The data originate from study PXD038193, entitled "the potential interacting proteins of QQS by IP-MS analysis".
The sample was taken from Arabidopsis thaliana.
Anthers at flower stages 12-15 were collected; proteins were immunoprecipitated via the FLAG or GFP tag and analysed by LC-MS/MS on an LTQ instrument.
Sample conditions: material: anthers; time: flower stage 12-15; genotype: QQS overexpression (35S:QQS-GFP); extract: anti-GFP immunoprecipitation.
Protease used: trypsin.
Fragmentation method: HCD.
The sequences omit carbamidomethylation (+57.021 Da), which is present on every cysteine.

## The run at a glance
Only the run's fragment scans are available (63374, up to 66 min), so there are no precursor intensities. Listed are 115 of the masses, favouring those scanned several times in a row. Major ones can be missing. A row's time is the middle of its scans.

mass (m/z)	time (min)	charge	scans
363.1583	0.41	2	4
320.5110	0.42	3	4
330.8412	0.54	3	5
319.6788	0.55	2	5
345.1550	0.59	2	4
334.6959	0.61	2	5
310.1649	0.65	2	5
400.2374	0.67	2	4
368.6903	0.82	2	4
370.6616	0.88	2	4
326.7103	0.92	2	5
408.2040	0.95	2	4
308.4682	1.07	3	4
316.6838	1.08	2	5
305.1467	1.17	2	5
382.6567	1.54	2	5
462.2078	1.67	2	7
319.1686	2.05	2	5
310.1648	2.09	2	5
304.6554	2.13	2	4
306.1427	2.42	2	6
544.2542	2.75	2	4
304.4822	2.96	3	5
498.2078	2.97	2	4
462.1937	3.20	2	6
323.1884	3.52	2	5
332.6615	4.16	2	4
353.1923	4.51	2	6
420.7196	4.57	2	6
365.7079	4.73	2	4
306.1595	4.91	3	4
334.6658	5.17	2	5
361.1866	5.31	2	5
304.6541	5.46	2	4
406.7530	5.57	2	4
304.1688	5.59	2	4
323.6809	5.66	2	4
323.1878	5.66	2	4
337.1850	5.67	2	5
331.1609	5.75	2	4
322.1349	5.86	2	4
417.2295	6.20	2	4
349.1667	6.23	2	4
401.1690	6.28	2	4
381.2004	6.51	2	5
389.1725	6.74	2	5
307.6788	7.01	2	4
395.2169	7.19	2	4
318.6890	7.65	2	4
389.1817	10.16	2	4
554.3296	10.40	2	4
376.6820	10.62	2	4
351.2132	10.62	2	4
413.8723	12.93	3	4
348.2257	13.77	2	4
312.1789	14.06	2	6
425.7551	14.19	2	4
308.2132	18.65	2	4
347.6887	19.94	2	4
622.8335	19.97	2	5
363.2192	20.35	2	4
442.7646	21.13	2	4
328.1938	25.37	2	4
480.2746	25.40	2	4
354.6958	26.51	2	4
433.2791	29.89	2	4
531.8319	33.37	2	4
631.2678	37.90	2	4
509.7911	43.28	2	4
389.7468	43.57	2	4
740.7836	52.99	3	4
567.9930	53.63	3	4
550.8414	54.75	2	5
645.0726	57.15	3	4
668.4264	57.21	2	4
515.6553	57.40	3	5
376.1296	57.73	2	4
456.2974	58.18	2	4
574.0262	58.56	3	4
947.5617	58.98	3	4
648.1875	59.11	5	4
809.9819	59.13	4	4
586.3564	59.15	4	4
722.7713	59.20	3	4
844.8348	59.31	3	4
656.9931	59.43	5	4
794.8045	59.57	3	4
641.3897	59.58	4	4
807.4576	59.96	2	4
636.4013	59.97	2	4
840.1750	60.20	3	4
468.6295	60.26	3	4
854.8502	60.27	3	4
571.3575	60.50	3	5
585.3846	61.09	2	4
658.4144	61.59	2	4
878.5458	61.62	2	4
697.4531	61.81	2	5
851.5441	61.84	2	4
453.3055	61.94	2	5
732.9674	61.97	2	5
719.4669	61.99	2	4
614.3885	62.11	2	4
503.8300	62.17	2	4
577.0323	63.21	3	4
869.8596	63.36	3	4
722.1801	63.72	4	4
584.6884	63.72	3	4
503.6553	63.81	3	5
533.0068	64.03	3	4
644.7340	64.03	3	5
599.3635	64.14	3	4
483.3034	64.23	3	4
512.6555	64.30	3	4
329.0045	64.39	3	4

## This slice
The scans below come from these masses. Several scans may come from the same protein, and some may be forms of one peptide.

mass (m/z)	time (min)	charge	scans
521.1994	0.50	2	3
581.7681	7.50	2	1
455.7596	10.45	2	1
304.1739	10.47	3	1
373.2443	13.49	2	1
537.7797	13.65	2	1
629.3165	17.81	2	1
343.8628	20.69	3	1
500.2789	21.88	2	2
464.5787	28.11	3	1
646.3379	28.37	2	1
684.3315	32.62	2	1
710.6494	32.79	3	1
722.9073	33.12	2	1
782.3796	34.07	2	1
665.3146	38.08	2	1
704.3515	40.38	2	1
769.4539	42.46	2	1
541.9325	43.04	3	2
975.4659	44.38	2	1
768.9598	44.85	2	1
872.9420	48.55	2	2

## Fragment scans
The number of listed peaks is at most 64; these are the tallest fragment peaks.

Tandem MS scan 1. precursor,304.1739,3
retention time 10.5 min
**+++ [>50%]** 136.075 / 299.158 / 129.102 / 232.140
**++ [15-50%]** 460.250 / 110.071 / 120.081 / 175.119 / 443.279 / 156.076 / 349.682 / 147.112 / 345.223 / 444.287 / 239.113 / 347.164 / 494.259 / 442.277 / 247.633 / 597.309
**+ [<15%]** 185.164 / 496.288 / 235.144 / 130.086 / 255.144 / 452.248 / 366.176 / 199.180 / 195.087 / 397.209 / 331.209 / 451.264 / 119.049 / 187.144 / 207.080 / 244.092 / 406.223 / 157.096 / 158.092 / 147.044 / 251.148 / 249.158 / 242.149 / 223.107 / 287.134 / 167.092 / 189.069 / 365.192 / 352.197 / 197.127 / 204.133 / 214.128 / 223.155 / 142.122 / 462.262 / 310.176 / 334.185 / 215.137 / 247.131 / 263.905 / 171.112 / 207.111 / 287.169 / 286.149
Matches:
1. VLTHLDGR | 99%
Protein: Chaperone protein dnaJ 3 (ATJ3, Q94AW8)
Interpreted peaks: imm(H) = 110.071, y1-NH3 = 158.092, y1 = 175.119, a2 = 185.164, y2-H2O = 214.128, y2 = 232.140, y5++ = 299.158, internal LTH-H2O = 334.185, y3 = 347.164, y6++ = 349.682, internal LTH = 352.197, internal HLD = 366.176, y7++ = 406.223, b4 = 451.264, y4 = 460.250, y5 = 597.309

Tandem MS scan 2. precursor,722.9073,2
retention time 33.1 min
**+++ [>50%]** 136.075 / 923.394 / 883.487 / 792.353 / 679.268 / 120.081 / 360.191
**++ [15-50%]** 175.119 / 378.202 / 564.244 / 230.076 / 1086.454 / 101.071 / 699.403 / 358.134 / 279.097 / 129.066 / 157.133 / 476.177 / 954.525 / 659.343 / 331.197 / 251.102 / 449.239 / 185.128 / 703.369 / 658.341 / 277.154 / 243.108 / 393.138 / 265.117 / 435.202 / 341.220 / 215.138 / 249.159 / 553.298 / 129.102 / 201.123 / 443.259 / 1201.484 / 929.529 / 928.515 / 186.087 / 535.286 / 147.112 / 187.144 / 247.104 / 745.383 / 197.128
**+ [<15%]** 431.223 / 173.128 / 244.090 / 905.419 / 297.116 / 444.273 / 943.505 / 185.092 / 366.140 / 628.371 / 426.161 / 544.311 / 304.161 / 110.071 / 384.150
Matches:
1. ITYLAPSPGTLPSK | 99%
Protein: Protein CLP1 homolog (CLPS3, Q9SR06)
Interpreted peaks: y1-H2O = 129.102, imm(Y) = 136.075, y1 = 147.112, a2 = 187.144, b2-H2O = 197.128, b2 = 215.138, y3 = 331.197, b3-H2O = 360.191, b3 = 378.202, internal TYLA = 449.239, b5-H2O = 544.311, internal PSPGTL = 553.298, y7 = 699.403, y9 = 883.487, y10 = 954.525
Looks chimeric with: GANDYMLDEMER [z=2] - b2 = 129.066, y1 = 175.119, b3 = 243.108, y2 = 304.161, b4 = 358.134, y3 = 435.202, y4 = 564.244, y5 = 679.268, y6 = 792.353, y7 = 923.394, y8 = 1086.454, y9 = 1201.484

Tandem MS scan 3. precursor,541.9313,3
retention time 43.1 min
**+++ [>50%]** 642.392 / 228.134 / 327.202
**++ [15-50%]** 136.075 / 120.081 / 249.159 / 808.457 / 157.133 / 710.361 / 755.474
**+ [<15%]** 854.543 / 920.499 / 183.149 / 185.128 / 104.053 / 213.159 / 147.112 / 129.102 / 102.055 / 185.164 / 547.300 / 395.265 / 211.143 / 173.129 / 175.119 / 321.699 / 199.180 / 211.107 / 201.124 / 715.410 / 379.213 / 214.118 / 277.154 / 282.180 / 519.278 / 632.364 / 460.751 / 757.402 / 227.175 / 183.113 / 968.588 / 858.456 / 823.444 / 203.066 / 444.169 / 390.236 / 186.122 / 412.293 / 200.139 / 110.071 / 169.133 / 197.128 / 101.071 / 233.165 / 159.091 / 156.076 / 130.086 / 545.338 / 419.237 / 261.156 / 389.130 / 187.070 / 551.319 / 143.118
Matches:
1. AISDEGMPIYQRPF | 90%
Protein: Chaperone protein dnaJ 3 (ATJ3, Q94AW8) (or a close relative)
Interpreted peaks: imm(Q) = 101.071, imm(E) = 102.055, imm(M) = 104.053, imm(F) = 120.081, imm(Y) = 136.075, a2 = 157.133, b2 = 185.128, internal SDEG = 389.130, y3 = 419.237, y7++ = 460.751, y4 = 547.300, y5 = 710.361, y6 = 823.444, y7 = 920.499

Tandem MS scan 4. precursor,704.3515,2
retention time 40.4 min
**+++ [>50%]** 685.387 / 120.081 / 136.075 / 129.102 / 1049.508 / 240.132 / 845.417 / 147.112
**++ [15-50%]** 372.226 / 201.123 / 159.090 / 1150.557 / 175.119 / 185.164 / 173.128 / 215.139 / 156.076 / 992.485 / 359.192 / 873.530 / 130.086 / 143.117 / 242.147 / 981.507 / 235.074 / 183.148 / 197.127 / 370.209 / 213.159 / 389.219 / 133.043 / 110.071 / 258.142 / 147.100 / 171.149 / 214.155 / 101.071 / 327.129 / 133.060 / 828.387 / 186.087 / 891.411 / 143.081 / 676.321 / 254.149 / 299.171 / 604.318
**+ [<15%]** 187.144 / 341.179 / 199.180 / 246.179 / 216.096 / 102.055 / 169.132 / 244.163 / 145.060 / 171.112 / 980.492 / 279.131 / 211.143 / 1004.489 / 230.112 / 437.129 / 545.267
Matches:
1. GSLTGFCPNDLVK | 99%
Protein: Mediator of RNA polymerase II transcription subunit 13 (MED13, F4I096)
Interpreted peaks: imm(F) = 120.081, y1-H2O = 129.102, y1-NH3 = 130.086, imm(C(cam)) = 133.043, b2 = 145.060, y1 = 147.112, b3-H2O = 240.132, y2 = 246.179, b3 = 258.142, internal PND = 327.129, b4-H2O = 341.179, b4 = 359.192, b6-H2O = 545.267, y6 = 685.387, y7-NH3 = 828.387, y7 = 845.417, y8 = 992.485, y9 = 1049.508, y10 = 1150.557

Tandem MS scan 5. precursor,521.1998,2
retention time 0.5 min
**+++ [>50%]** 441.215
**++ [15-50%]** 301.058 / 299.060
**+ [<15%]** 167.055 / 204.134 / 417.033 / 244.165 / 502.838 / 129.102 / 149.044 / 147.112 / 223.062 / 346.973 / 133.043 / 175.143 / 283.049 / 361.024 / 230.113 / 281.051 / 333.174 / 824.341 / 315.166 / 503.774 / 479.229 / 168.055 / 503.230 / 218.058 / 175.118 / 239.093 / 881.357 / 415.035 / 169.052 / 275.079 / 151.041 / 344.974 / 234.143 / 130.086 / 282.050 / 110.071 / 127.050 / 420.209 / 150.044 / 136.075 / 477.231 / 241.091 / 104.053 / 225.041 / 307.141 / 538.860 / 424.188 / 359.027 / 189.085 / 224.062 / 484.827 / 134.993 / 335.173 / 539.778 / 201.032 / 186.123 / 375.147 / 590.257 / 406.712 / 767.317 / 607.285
Matches:
1. CGGCQGSGMK | 90%
Protein: Chaperone protein dnaJ 3 (ATJ3, Q94AW8) (or a close relative)
Interpreted peaks: imm(M) = 104.053, y1-H2O = 129.102, y1-NH3 = 130.086, a1 = 133.043, y1 = 147.112, b2 = 218.058, b3 = 275.079, y3 = 335.173, y5 = 479.229, y6-NH3 = 590.257, y6 = 607.285, y7 = 767.317, y8 = 824.341, y9 = 881.357

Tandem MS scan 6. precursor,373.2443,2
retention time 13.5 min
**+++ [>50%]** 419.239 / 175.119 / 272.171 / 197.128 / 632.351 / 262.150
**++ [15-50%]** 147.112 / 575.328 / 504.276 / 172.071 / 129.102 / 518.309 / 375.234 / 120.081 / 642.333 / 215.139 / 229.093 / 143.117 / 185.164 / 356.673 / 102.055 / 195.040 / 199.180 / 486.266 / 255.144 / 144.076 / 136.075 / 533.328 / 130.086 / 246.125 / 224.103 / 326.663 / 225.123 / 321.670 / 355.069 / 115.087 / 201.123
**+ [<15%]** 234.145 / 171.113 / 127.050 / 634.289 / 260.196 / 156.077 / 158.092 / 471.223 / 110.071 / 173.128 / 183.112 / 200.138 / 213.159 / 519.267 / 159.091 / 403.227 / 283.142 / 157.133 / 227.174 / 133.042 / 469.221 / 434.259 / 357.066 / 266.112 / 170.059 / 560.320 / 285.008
Matches:
1. VLTATIK | 30%
2. VLVTVSK | 20%
The fragments do not clearly separate these candidates.
Interpreted peaks under the best match: y1-H2O = 129.102, y1-NH3 = 130.086, y1 = 147.112, a2 = 185.164, b2 = 213.159, y2 = 260.196, y5 = 533.328

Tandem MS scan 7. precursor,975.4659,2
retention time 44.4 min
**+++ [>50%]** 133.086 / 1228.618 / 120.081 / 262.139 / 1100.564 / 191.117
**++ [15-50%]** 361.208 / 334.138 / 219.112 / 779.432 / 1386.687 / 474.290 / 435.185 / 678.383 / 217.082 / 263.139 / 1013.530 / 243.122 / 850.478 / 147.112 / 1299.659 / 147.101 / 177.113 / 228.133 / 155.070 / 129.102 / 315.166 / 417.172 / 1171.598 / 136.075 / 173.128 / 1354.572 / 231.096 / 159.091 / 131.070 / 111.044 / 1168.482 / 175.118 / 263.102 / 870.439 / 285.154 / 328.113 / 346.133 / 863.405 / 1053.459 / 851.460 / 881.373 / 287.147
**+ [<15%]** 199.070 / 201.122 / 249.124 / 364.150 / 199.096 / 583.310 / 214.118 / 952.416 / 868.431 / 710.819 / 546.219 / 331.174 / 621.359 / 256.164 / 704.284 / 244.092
Matches:
1. AFDTESAGASYATGFIVDK | 90%
Protein: Protease Do-like 7 (DEGP7, Q8RY22)
Interpreted peaks: imm(F) = 120.081, y1-H2O = 129.102, imm(Y) = 136.075, y1 = 147.112, a2 = 191.117, internal DT-H2O = 199.070, internal DT = 217.082, b2 = 219.112, internal TE = 231.096, y2 = 262.139, internal FD = 263.102, b3 = 334.138, y3 = 361.208, internal FDT = 364.150, b4-H2O = 417.172, b4 = 435.185, y4 = 474.290, b5-H2O = 546.219, y5 = 621.359, y6 = 678.383, b7-H2O = 704.284, y7 = 779.432, y9 = 1013.530, y10 = 1100.564, y11 = 1171.598, y12 = 1228.618, y13 = 1299.659, y14 = 1386.687

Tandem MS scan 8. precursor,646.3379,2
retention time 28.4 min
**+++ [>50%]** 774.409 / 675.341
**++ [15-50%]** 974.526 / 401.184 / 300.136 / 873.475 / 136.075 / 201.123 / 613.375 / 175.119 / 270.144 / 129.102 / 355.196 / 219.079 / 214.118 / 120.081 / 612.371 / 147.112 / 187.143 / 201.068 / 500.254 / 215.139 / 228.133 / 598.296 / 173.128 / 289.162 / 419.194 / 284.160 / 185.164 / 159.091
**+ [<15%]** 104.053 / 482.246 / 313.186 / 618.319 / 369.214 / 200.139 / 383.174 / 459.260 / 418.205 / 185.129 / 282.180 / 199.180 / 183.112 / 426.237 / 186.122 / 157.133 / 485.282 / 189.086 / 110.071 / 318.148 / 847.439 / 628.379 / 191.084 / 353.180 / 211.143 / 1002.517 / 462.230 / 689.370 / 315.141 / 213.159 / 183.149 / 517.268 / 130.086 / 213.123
Matches:
1. MSVTVVGTVEGGR | 99%
Protein: Transducin/WD40 repeat-like superfamily protein (TWD40-1, F4J0P2)
Interpreted peaks: imm(M) = 104.053, internal VT-CO = 173.128, y1 = 175.119, internal VT-H2O = 183.112, a2 = 191.084, b2-H2O = 201.068, internal VT = 201.123, b2 = 219.079, y3 = 289.162, b3-H2O = 300.136, b3 = 318.148, b4-H2O = 401.184, y4 = 418.205, b4 = 419.194, b5-H2O = 500.254, y5 = 517.268, y6 = 618.319, y7 = 675.341, y8 = 774.409, y9 = 873.475, y10 = 974.526

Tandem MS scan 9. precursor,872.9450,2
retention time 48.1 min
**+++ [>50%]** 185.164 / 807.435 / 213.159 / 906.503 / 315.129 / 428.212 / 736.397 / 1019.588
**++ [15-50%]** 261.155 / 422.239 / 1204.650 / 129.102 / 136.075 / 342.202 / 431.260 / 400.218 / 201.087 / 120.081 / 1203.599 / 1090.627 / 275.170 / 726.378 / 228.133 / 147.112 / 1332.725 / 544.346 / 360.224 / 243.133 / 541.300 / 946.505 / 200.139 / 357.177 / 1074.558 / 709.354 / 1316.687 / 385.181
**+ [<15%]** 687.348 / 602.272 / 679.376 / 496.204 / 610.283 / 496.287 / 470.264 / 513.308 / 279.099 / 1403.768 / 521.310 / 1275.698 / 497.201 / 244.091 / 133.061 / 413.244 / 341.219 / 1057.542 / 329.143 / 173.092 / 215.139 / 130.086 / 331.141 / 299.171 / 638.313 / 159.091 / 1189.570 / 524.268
Matches:
1. AENLLEQGDMVLAVNK with an M+1 precursor | 90%
Protein: Protease Do-like 7 (DEGP7, Q8RY22)
Interpreted peaks: y1-H2O = 129.102, y1-NH3 = 130.086, y1 = 147.112, a2 = 173.092, b2 = 201.087, y2 = 261.155, b3 = 315.129, internal NLL = 341.219, internal ENL = 357.177, y3 = 360.224, a4 = 400.218, b4 = 428.212, y4 = 431.260, internal ENLL = 470.264, b5-NH3 = 524.268, b5 = 541.300, y5 = 544.346, y9 = 946.505, y10-NH3 = 1057.542, y10 = 1074.558, y11 = 1203.599, y12 = 1316.687

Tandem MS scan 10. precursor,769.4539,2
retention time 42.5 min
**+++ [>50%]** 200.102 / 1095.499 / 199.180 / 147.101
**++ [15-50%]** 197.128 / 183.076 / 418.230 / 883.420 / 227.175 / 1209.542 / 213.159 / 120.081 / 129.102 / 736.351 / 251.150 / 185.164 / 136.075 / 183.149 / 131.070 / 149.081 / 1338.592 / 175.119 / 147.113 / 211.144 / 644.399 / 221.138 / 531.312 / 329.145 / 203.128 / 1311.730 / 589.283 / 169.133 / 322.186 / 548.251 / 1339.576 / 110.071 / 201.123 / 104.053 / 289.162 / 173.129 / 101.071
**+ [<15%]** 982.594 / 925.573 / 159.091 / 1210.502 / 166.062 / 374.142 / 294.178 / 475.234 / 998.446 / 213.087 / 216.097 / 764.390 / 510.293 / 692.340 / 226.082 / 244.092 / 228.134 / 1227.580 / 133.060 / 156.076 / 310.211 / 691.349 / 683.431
Matches:
1. IITGGNGPALLIN(deam)GVK | 80%
Protein: Protease Do-like 7 (DEGP7, Q8RY22), if the peptide is right
Interpreted peaks: y1-H2O = 129.102, y1 = 147.113, a2 = 199.180, b2 = 227.175, b3-H2O = 310.211, y4 = 418.230, y5 = 531.312, y6 = 644.399, b9-NH3 = 764.390, y9 = 925.573, y10 = 982.594, y14 = 1311.730

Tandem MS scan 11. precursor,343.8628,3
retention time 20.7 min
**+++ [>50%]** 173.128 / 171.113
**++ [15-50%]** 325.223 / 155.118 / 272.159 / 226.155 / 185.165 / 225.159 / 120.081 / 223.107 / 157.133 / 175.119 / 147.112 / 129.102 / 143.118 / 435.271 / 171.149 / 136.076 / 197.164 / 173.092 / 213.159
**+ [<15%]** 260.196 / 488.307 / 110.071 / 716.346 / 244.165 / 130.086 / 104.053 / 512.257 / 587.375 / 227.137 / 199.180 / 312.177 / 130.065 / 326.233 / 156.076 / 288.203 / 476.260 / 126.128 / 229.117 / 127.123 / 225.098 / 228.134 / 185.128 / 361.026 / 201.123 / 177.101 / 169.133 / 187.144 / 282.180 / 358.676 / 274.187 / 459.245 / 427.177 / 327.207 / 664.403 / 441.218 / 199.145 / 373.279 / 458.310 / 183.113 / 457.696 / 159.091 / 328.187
Matches:
1. LDHYQILK | 70%
Protein: Large ribosomal subunit protein uL23z (RPL23AA, Q8LD46) (or a close relative), if the peptide is right
Interpreted peaks: imm(H) = 110.071, y1-H2O = 129.102, y1-NH3 = 130.086, imm(Y) = 136.076, y1 = 147.112, y3++ = 187.144, a2 = 201.123, b2 = 229.117, y2 = 260.196, y3 = 373.279, y5 = 664.403

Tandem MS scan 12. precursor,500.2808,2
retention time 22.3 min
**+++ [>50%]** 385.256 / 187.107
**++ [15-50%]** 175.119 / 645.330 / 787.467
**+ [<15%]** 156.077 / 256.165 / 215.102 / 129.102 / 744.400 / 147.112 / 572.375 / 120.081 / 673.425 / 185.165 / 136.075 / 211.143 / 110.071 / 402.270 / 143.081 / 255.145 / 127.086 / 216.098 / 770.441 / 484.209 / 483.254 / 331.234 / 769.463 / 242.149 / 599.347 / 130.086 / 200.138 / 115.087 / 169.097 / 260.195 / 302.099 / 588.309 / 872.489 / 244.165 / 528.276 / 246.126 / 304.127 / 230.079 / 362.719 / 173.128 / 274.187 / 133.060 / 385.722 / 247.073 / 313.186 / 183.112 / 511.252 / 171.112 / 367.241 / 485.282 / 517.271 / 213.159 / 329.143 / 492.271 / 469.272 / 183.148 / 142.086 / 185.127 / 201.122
Matches:
1. AALVGALNDR | 99%
Protein: Transducin/WD40 repeat-like superfamily protein (TWD40-1, F4J0P2)
Interpreted peaks: a2 = 115.087, b2 = 143.081, y1 = 175.119, b3 = 256.165, y4 = 517.271, y5 = 588.309, y6 = 645.330, y7 = 744.400

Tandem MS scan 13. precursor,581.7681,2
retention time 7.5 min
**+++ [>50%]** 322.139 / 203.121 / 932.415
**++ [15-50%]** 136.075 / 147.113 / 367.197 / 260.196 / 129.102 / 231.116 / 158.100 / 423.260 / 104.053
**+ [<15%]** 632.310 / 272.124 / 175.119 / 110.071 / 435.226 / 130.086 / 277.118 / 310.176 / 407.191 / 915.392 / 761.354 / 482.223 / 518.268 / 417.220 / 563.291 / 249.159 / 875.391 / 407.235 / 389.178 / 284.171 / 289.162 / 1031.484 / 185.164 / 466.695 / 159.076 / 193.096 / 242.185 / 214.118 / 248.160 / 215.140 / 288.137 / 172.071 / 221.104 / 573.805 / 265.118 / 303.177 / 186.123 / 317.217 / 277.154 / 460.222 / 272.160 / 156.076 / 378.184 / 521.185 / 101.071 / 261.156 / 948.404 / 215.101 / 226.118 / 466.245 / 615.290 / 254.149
Matches:
1. MVGNENTQNR | 99%
Protein: Transducin/WD40 repeat-like superfamily protein (TWD40-1, F4J0P2)
Interpreted peaks: imm(Q) = 101.071, imm(M) = 104.053, y1 = 175.119, a2 = 203.121, b2 = 231.116, b3 = 288.137, y2 = 289.162, y3 = 417.220, y4 = 518.268, y5-NH3 = 615.290, y5 = 632.310, y6 = 761.354, y7 = 875.391, y8-NH3 = 915.392, y8 = 932.415, y9 = 1031.484

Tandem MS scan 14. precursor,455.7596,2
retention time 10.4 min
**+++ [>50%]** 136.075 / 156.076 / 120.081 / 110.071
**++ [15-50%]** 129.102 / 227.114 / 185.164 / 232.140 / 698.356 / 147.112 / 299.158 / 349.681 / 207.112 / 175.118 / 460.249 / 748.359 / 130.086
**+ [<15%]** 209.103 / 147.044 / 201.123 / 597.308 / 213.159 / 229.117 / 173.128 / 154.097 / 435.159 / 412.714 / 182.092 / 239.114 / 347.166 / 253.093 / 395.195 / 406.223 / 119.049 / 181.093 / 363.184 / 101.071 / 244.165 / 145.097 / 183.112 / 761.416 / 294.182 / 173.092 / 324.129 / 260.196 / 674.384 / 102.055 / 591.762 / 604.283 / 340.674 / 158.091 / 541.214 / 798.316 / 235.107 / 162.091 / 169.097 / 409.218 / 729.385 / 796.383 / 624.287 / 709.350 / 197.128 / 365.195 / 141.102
The same neutral mass as scan 1, in a different charge state and at about the same time. The peaks in common include that scan's y1, y2, y3, y4, y5, y5++, y6++ and y7++.
Matches:
1. VLTHLDGR | 99%
Protein: Chaperone protein dnaJ 3 (ATJ3, Q94AW8)
Interpreted peaks: imm(H) = 110.071, y1-NH3 = 158.091, y1 = 175.118, a2 = 185.164, b2 = 213.159, y2 = 232.140, y5++ = 299.158, y6-H2O++ = 340.674, y3 = 347.166, y6++ = 349.681, y7++ = 406.223, y4 = 460.249, y5 = 597.308, y6 = 698.356

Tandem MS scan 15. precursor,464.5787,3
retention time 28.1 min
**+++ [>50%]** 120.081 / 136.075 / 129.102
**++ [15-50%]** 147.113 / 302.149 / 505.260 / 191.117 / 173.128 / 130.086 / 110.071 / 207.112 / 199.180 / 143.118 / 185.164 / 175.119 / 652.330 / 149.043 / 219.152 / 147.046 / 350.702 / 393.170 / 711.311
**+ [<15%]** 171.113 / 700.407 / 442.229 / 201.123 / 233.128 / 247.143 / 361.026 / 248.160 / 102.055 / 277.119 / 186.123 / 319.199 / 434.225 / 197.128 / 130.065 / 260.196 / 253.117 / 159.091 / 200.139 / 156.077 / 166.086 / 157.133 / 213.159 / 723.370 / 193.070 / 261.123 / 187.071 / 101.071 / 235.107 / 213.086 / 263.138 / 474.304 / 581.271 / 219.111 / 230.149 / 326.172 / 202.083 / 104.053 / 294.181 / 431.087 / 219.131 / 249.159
Matches:
1. KTPDLNAFADATK | 99%
Protein: Protease Do-like 7 (DEGP7, Q8RY22)
Interpreted peaks: imm(F) = 120.081, y1-H2O = 129.102, y1-NH3 = 130.086, y1 = 147.113, b2 = 230.149, y2 = 248.160, y3 = 319.199, b6-H2O++ = 326.172, y4 = 434.225, b4 = 442.229, y5 = 505.260, y6 = 652.330, y7 = 723.370

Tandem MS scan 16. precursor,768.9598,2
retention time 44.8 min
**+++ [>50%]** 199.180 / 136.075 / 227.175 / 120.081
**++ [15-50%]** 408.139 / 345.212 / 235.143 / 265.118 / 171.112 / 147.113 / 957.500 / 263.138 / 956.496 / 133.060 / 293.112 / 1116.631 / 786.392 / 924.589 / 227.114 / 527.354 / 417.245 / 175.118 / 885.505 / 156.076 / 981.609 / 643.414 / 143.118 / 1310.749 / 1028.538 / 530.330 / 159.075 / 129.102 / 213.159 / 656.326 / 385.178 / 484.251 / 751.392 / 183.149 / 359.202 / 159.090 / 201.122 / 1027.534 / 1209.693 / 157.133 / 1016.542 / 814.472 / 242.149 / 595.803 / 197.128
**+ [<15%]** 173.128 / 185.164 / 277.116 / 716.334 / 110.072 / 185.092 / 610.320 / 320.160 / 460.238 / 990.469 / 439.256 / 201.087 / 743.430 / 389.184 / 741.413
Matches:
1. IITGGNGPALLINGVK | 99%
Protein: Protease Do-like 7 (DEGP7, Q8RY22)
Interpreted peaks: y1-H2O = 129.102, y1 = 147.113, a2 = 199.180, b2 = 227.175, y4 = 417.245, y5 = 530.330, y6 = 643.414, y9 = 924.589, y10 = 981.609, y13 = 1209.693, y14 = 1310.749
Looks chimeric with: YEDLMAAGIIDPTK [z=2] - b2 = 293.112, y3 = 345.212, b3 = 408.139, y4 = 460.238, y7 = 743.430, y8 = 814.472, y9 = 885.505, y10 = 1016.542

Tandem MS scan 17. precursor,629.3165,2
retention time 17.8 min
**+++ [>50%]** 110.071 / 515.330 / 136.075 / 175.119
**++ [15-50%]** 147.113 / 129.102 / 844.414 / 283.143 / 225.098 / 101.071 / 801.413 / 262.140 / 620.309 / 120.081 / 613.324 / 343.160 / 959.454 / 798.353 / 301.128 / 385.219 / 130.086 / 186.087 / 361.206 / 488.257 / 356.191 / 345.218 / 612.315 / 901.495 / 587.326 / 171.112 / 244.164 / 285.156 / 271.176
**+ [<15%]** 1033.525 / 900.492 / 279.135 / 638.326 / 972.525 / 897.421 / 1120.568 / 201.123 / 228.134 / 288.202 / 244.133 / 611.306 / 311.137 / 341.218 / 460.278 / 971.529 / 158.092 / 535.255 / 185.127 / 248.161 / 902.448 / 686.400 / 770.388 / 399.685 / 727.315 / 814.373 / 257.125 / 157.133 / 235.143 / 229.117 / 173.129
Matches:
1. IGQGTYSNVYR | 65%
Protein: hypothetical protein (AXX17_At1g47360, A0A384L6A6), if the peptide is right
Interpreted peaks: imm(Q) = 101.071, imm(Y) = 136.075, y1-NH3 = 158.092, b2 = 171.112, y1 = 175.119, a3 = 271.176, b4 = 356.191, y9-H2O++ = 535.255, b6 = 620.309, y5 = 638.326, y7 = 902.448, y8 = 959.454

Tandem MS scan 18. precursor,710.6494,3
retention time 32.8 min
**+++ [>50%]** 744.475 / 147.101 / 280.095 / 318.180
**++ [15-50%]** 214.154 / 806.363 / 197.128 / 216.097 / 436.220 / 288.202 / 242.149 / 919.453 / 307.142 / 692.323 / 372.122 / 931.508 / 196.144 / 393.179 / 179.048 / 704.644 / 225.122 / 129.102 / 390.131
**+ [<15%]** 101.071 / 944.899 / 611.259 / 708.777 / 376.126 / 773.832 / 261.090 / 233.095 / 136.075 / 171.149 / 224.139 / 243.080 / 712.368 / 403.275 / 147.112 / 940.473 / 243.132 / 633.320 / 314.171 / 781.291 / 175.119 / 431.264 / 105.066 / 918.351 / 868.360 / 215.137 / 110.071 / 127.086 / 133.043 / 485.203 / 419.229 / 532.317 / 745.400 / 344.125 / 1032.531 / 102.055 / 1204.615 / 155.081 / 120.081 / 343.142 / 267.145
Matches:
1. QLGPGMIQQMQHACNECK | 90%
Protein: Chaperone protein dnaJ 3 (ATJ3, Q94AW8)
Interpreted peaks: a1 = 101.071, imm(E) = 102.055, imm(H) = 110.071, y1-H2O = 129.102, imm(C(cam)) = 133.043, y1 = 147.112, a2 = 214.154, b2-H2O = 224.139, b2-NH3 = 225.122, b2 = 242.149, y2 = 307.142, internal GPGM = 343.142, b5-NH3 = 436.220, y15+++ = 611.259, precursor-H2O+++ = 704.644, y11-NH3++ = 708.777, y12++ = 773.832, y6 = 781.291, y7 = 918.351, y16++ = 944.899

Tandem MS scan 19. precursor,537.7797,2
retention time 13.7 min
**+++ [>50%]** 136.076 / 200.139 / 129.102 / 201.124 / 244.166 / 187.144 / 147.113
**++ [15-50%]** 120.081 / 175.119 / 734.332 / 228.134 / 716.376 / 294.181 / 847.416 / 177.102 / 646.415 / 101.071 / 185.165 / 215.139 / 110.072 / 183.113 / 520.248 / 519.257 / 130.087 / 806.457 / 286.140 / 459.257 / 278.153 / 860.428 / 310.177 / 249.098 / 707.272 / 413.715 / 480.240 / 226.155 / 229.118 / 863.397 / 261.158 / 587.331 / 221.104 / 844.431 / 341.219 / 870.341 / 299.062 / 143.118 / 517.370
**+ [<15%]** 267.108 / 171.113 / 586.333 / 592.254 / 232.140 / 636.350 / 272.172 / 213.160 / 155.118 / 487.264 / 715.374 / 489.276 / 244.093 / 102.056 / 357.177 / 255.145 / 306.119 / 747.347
Matches: unknown

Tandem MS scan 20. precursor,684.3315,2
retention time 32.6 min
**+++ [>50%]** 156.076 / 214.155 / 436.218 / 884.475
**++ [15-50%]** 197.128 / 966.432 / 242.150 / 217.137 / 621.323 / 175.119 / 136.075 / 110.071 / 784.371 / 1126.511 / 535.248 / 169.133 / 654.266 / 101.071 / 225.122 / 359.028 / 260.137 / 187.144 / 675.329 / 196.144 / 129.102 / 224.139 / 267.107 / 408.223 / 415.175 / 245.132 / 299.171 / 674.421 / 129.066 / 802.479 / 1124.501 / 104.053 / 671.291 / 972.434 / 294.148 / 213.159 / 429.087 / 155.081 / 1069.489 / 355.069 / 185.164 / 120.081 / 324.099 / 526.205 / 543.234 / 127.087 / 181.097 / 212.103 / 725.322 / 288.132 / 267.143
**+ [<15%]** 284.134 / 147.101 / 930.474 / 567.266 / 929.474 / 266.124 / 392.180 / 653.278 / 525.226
Matches:
1. QLGPGMIQQMQH | 99%
Protein: Chaperone protein dnaJ 3 (ATJ3, Q94AW8)
Interpreted peaks: a1 = 101.071, imm(M) = 104.053, imm(H) = 110.071, internal GP-CO = 127.087, internal GP = 155.081, y1 = 156.076, internal GPG = 212.103, a2 = 214.155, internal MI-CO = 217.137, b2-H2O = 224.139, b2-NH3 = 225.122, b2 = 242.150, internal MI = 245.132, y2-H2O = 266.124, y2-NH3 = 267.107, y2 = 284.134, b3 = 299.171, y3 = 415.175, b5-NH3 = 436.218, y4-H2O = 525.226, y4-NH3 = 526.205, y9++ = 535.248, y4 = 543.234, y5-NH3 = 654.266, y5 = 671.291, precursor-H2O++ = 675.329, y6 = 784.371, y8 = 972.434, y9 = 1069.489, y10 = 1126.511

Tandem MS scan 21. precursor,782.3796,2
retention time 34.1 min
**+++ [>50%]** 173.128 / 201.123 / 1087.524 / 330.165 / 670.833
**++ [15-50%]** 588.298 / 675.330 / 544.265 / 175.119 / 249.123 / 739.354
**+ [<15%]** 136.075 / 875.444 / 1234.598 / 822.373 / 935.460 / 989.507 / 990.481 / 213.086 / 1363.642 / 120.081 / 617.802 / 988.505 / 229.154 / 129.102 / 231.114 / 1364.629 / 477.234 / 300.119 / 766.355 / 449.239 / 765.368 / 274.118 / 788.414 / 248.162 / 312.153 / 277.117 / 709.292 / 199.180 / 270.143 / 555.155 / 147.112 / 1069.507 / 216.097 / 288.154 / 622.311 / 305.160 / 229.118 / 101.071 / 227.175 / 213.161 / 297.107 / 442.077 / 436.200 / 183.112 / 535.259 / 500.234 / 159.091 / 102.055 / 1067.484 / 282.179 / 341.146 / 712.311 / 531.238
Matches:
1. TVEFPDSLSPDQTK | 99%
Protein: Chaperone protein dnaJ 3 (ATJ3, Q94AW8)
Interpreted peaks: imm(Q) = 101.071, imm(E) = 102.055, imm(F) = 120.081, y1-H2O = 129.102, y1 = 147.112, a2 = 173.128, b2-H2O = 183.112, b2 = 201.123, internal PD = 213.086, internal VE = 229.118, y2 = 248.162, internal EF-CO = 249.123, internal SLS-H2O = 270.143, internal EF = 277.117, internal SLS = 288.154, internal PDS = 300.119, b3-H2O = 312.153, b3 = 330.165, internal PDQ = 341.146, a4 = 449.239, b4 = 477.234, internal PDSLS = 500.234, y10-H2O++ = 535.259, y10++ = 544.265, y5 = 588.298, y11++ = 617.802, y6 = 675.330, y7 = 788.414, y8 = 875.444, y9 = 990.481, y10-H2O = 1069.507, y10 = 1087.524, y11 = 1234.598, y12 = 1363.642

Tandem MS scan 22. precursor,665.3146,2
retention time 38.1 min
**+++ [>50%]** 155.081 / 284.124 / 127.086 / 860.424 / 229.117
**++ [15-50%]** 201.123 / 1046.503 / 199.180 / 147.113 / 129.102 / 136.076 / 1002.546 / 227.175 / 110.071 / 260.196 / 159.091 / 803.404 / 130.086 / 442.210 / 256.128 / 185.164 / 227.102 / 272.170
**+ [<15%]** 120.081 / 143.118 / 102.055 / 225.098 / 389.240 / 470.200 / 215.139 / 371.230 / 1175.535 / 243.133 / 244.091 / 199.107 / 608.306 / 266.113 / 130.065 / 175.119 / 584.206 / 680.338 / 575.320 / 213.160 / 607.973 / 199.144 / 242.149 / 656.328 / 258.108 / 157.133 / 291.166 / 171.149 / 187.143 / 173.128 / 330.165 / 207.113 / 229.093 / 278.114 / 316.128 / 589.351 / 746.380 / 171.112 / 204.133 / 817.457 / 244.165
Matches:
1. GPEWGGGNWEIK | 99%
Protein: Transducin/WD40 repeat-like superfamily protein (TWD40-1, F4J0P2)
Interpreted peaks: imm(E) = 102.055, a2 = 127.086, y1-H2O = 129.102, y1-NH3 = 130.086, y1 = 147.113, b2 = 155.081, imm(W) = 159.091, internal PE-CO = 199.107, internal EI-CO = 215.139, internal PE = 227.102, internal GGN = 229.093, internal EI = 243.133, a3 = 256.128, y2 = 260.196, b3-H2O = 266.113, b3 = 284.124, internal EW = 316.128, y3-H2O = 371.230, y3 = 389.240, a4 = 442.210, b4 = 470.200, y4 = 575.320, y6 = 746.380, y7 = 803.404, y8 = 860.424, y9 = 1046.503, y10 = 1175.535

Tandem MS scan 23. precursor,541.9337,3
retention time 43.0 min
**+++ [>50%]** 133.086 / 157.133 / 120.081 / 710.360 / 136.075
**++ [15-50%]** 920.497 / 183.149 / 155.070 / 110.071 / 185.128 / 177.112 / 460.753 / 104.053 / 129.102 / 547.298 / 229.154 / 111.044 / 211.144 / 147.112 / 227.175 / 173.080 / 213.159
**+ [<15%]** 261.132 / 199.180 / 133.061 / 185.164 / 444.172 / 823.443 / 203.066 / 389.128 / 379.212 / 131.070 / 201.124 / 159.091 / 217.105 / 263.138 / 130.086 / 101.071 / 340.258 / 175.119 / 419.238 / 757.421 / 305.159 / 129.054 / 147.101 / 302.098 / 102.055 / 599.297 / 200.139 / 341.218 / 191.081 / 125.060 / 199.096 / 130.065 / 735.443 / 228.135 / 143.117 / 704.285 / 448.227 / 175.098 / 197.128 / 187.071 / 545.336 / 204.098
The same precursor as scan 3 and at about the same time. Shared peaks include scan 3's b2, y3, y4, y5, y6, y7 and y7++.
Matches:
1. AISDEGMPIYQRPF | 99%
Protein: Chaperone protein dnaJ 3 (ATJ3, Q94AW8) (or a close relative)
Interpreted peaks: imm(Q) = 101.071, imm(E) = 102.055, imm(M) = 104.053, imm(F) = 120.081, imm(Y) = 136.075, a2 = 157.133, b2 = 185.128, y2 = 263.138, internal DEG = 302.098, internal SDEG = 389.128, y3 = 419.238, internal YQR = 448.227, y7++ = 460.753, y4 = 547.298, b7 = 704.285, y5 = 710.360, y6 = 823.443, y7 = 920.497

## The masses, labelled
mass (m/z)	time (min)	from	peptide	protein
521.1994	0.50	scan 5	CGGCQGSGMK	ATJ3 (or a close relative)
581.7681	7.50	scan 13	MVGNENTQNR	TWD40-1
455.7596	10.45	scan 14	VLTHLDGR	ATJ3
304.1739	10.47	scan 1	VLTHLDGR	ATJ3
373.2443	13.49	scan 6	VLTATIK (only a guess)	-
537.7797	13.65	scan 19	unassigned	-
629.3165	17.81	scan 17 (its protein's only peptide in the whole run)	IGQGTYSNVYR (uncertain)	hypothetical protein (A0A384L6A6), if the peptide is right (rests on one peptide)
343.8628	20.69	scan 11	LDHYQILK (uncertain)	RPL23AA (or a close relative), if the peptide is right
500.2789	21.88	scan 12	AALVGALNDR	TWD40-1
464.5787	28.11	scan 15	KTPDLNAFADATK	DEGP7
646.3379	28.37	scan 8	MSVTVVGTVEGGR	TWD40-1
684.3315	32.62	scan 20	QLGPGMIQQMQH	ATJ3
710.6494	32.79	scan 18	QLGPGMIQQMQHACNECK	ATJ3
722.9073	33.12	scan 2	ITYLAPSPGTLPSK	CLPS3
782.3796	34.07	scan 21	TVEFPDSLSPDQTK	ATJ3
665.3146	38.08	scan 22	GPEWGGGNWEIK	TWD40-1
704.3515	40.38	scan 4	GSLTGFCPNDLVK	MED13
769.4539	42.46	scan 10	IITGGNGPALLIN(deam)GVK (uncertain)	DEGP7, if the peptide is right
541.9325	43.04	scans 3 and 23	AISDEGMPIYQRPF	ATJ3 (or a close relative)
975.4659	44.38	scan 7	AFDTESAGASYATGFIVDK	DEGP7
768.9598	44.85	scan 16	IITGGNGPALLINGVK	DEGP7
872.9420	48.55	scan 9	AENLLEQGDMVLAVNK with an M+1 precursor	DEGP7

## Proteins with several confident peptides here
- Scans 1, 3, 5, 14, 18, 20, 21 and 23: 6 peptides of Chaperone protein dnaJ 3 (ATJ3, Q94AW8). These scans cover residues 164-173, 178-195, 290-297, 316-329 and 339-352 of its 420 residues. 2 of the peptides could also come from a close relative.
- Scans 7, 9, 15 and 16: 4 peptides of Protease Do-like 7 (DEGP7, Q8RY22). These scans cover residues 63-81, 834-849, 905-920 and 1031-1043 of its 1097 residues. Scan 10 may belong here too.
- Scans 8, 12, 13 and 22: 4 peptides of Transducin/WD40 repeat-like superfamily protein (TWD40-1, F4J0P2). These scans cover residues 134-146, 338-347, 773-782 and 1009-1020 of its 1614 residues.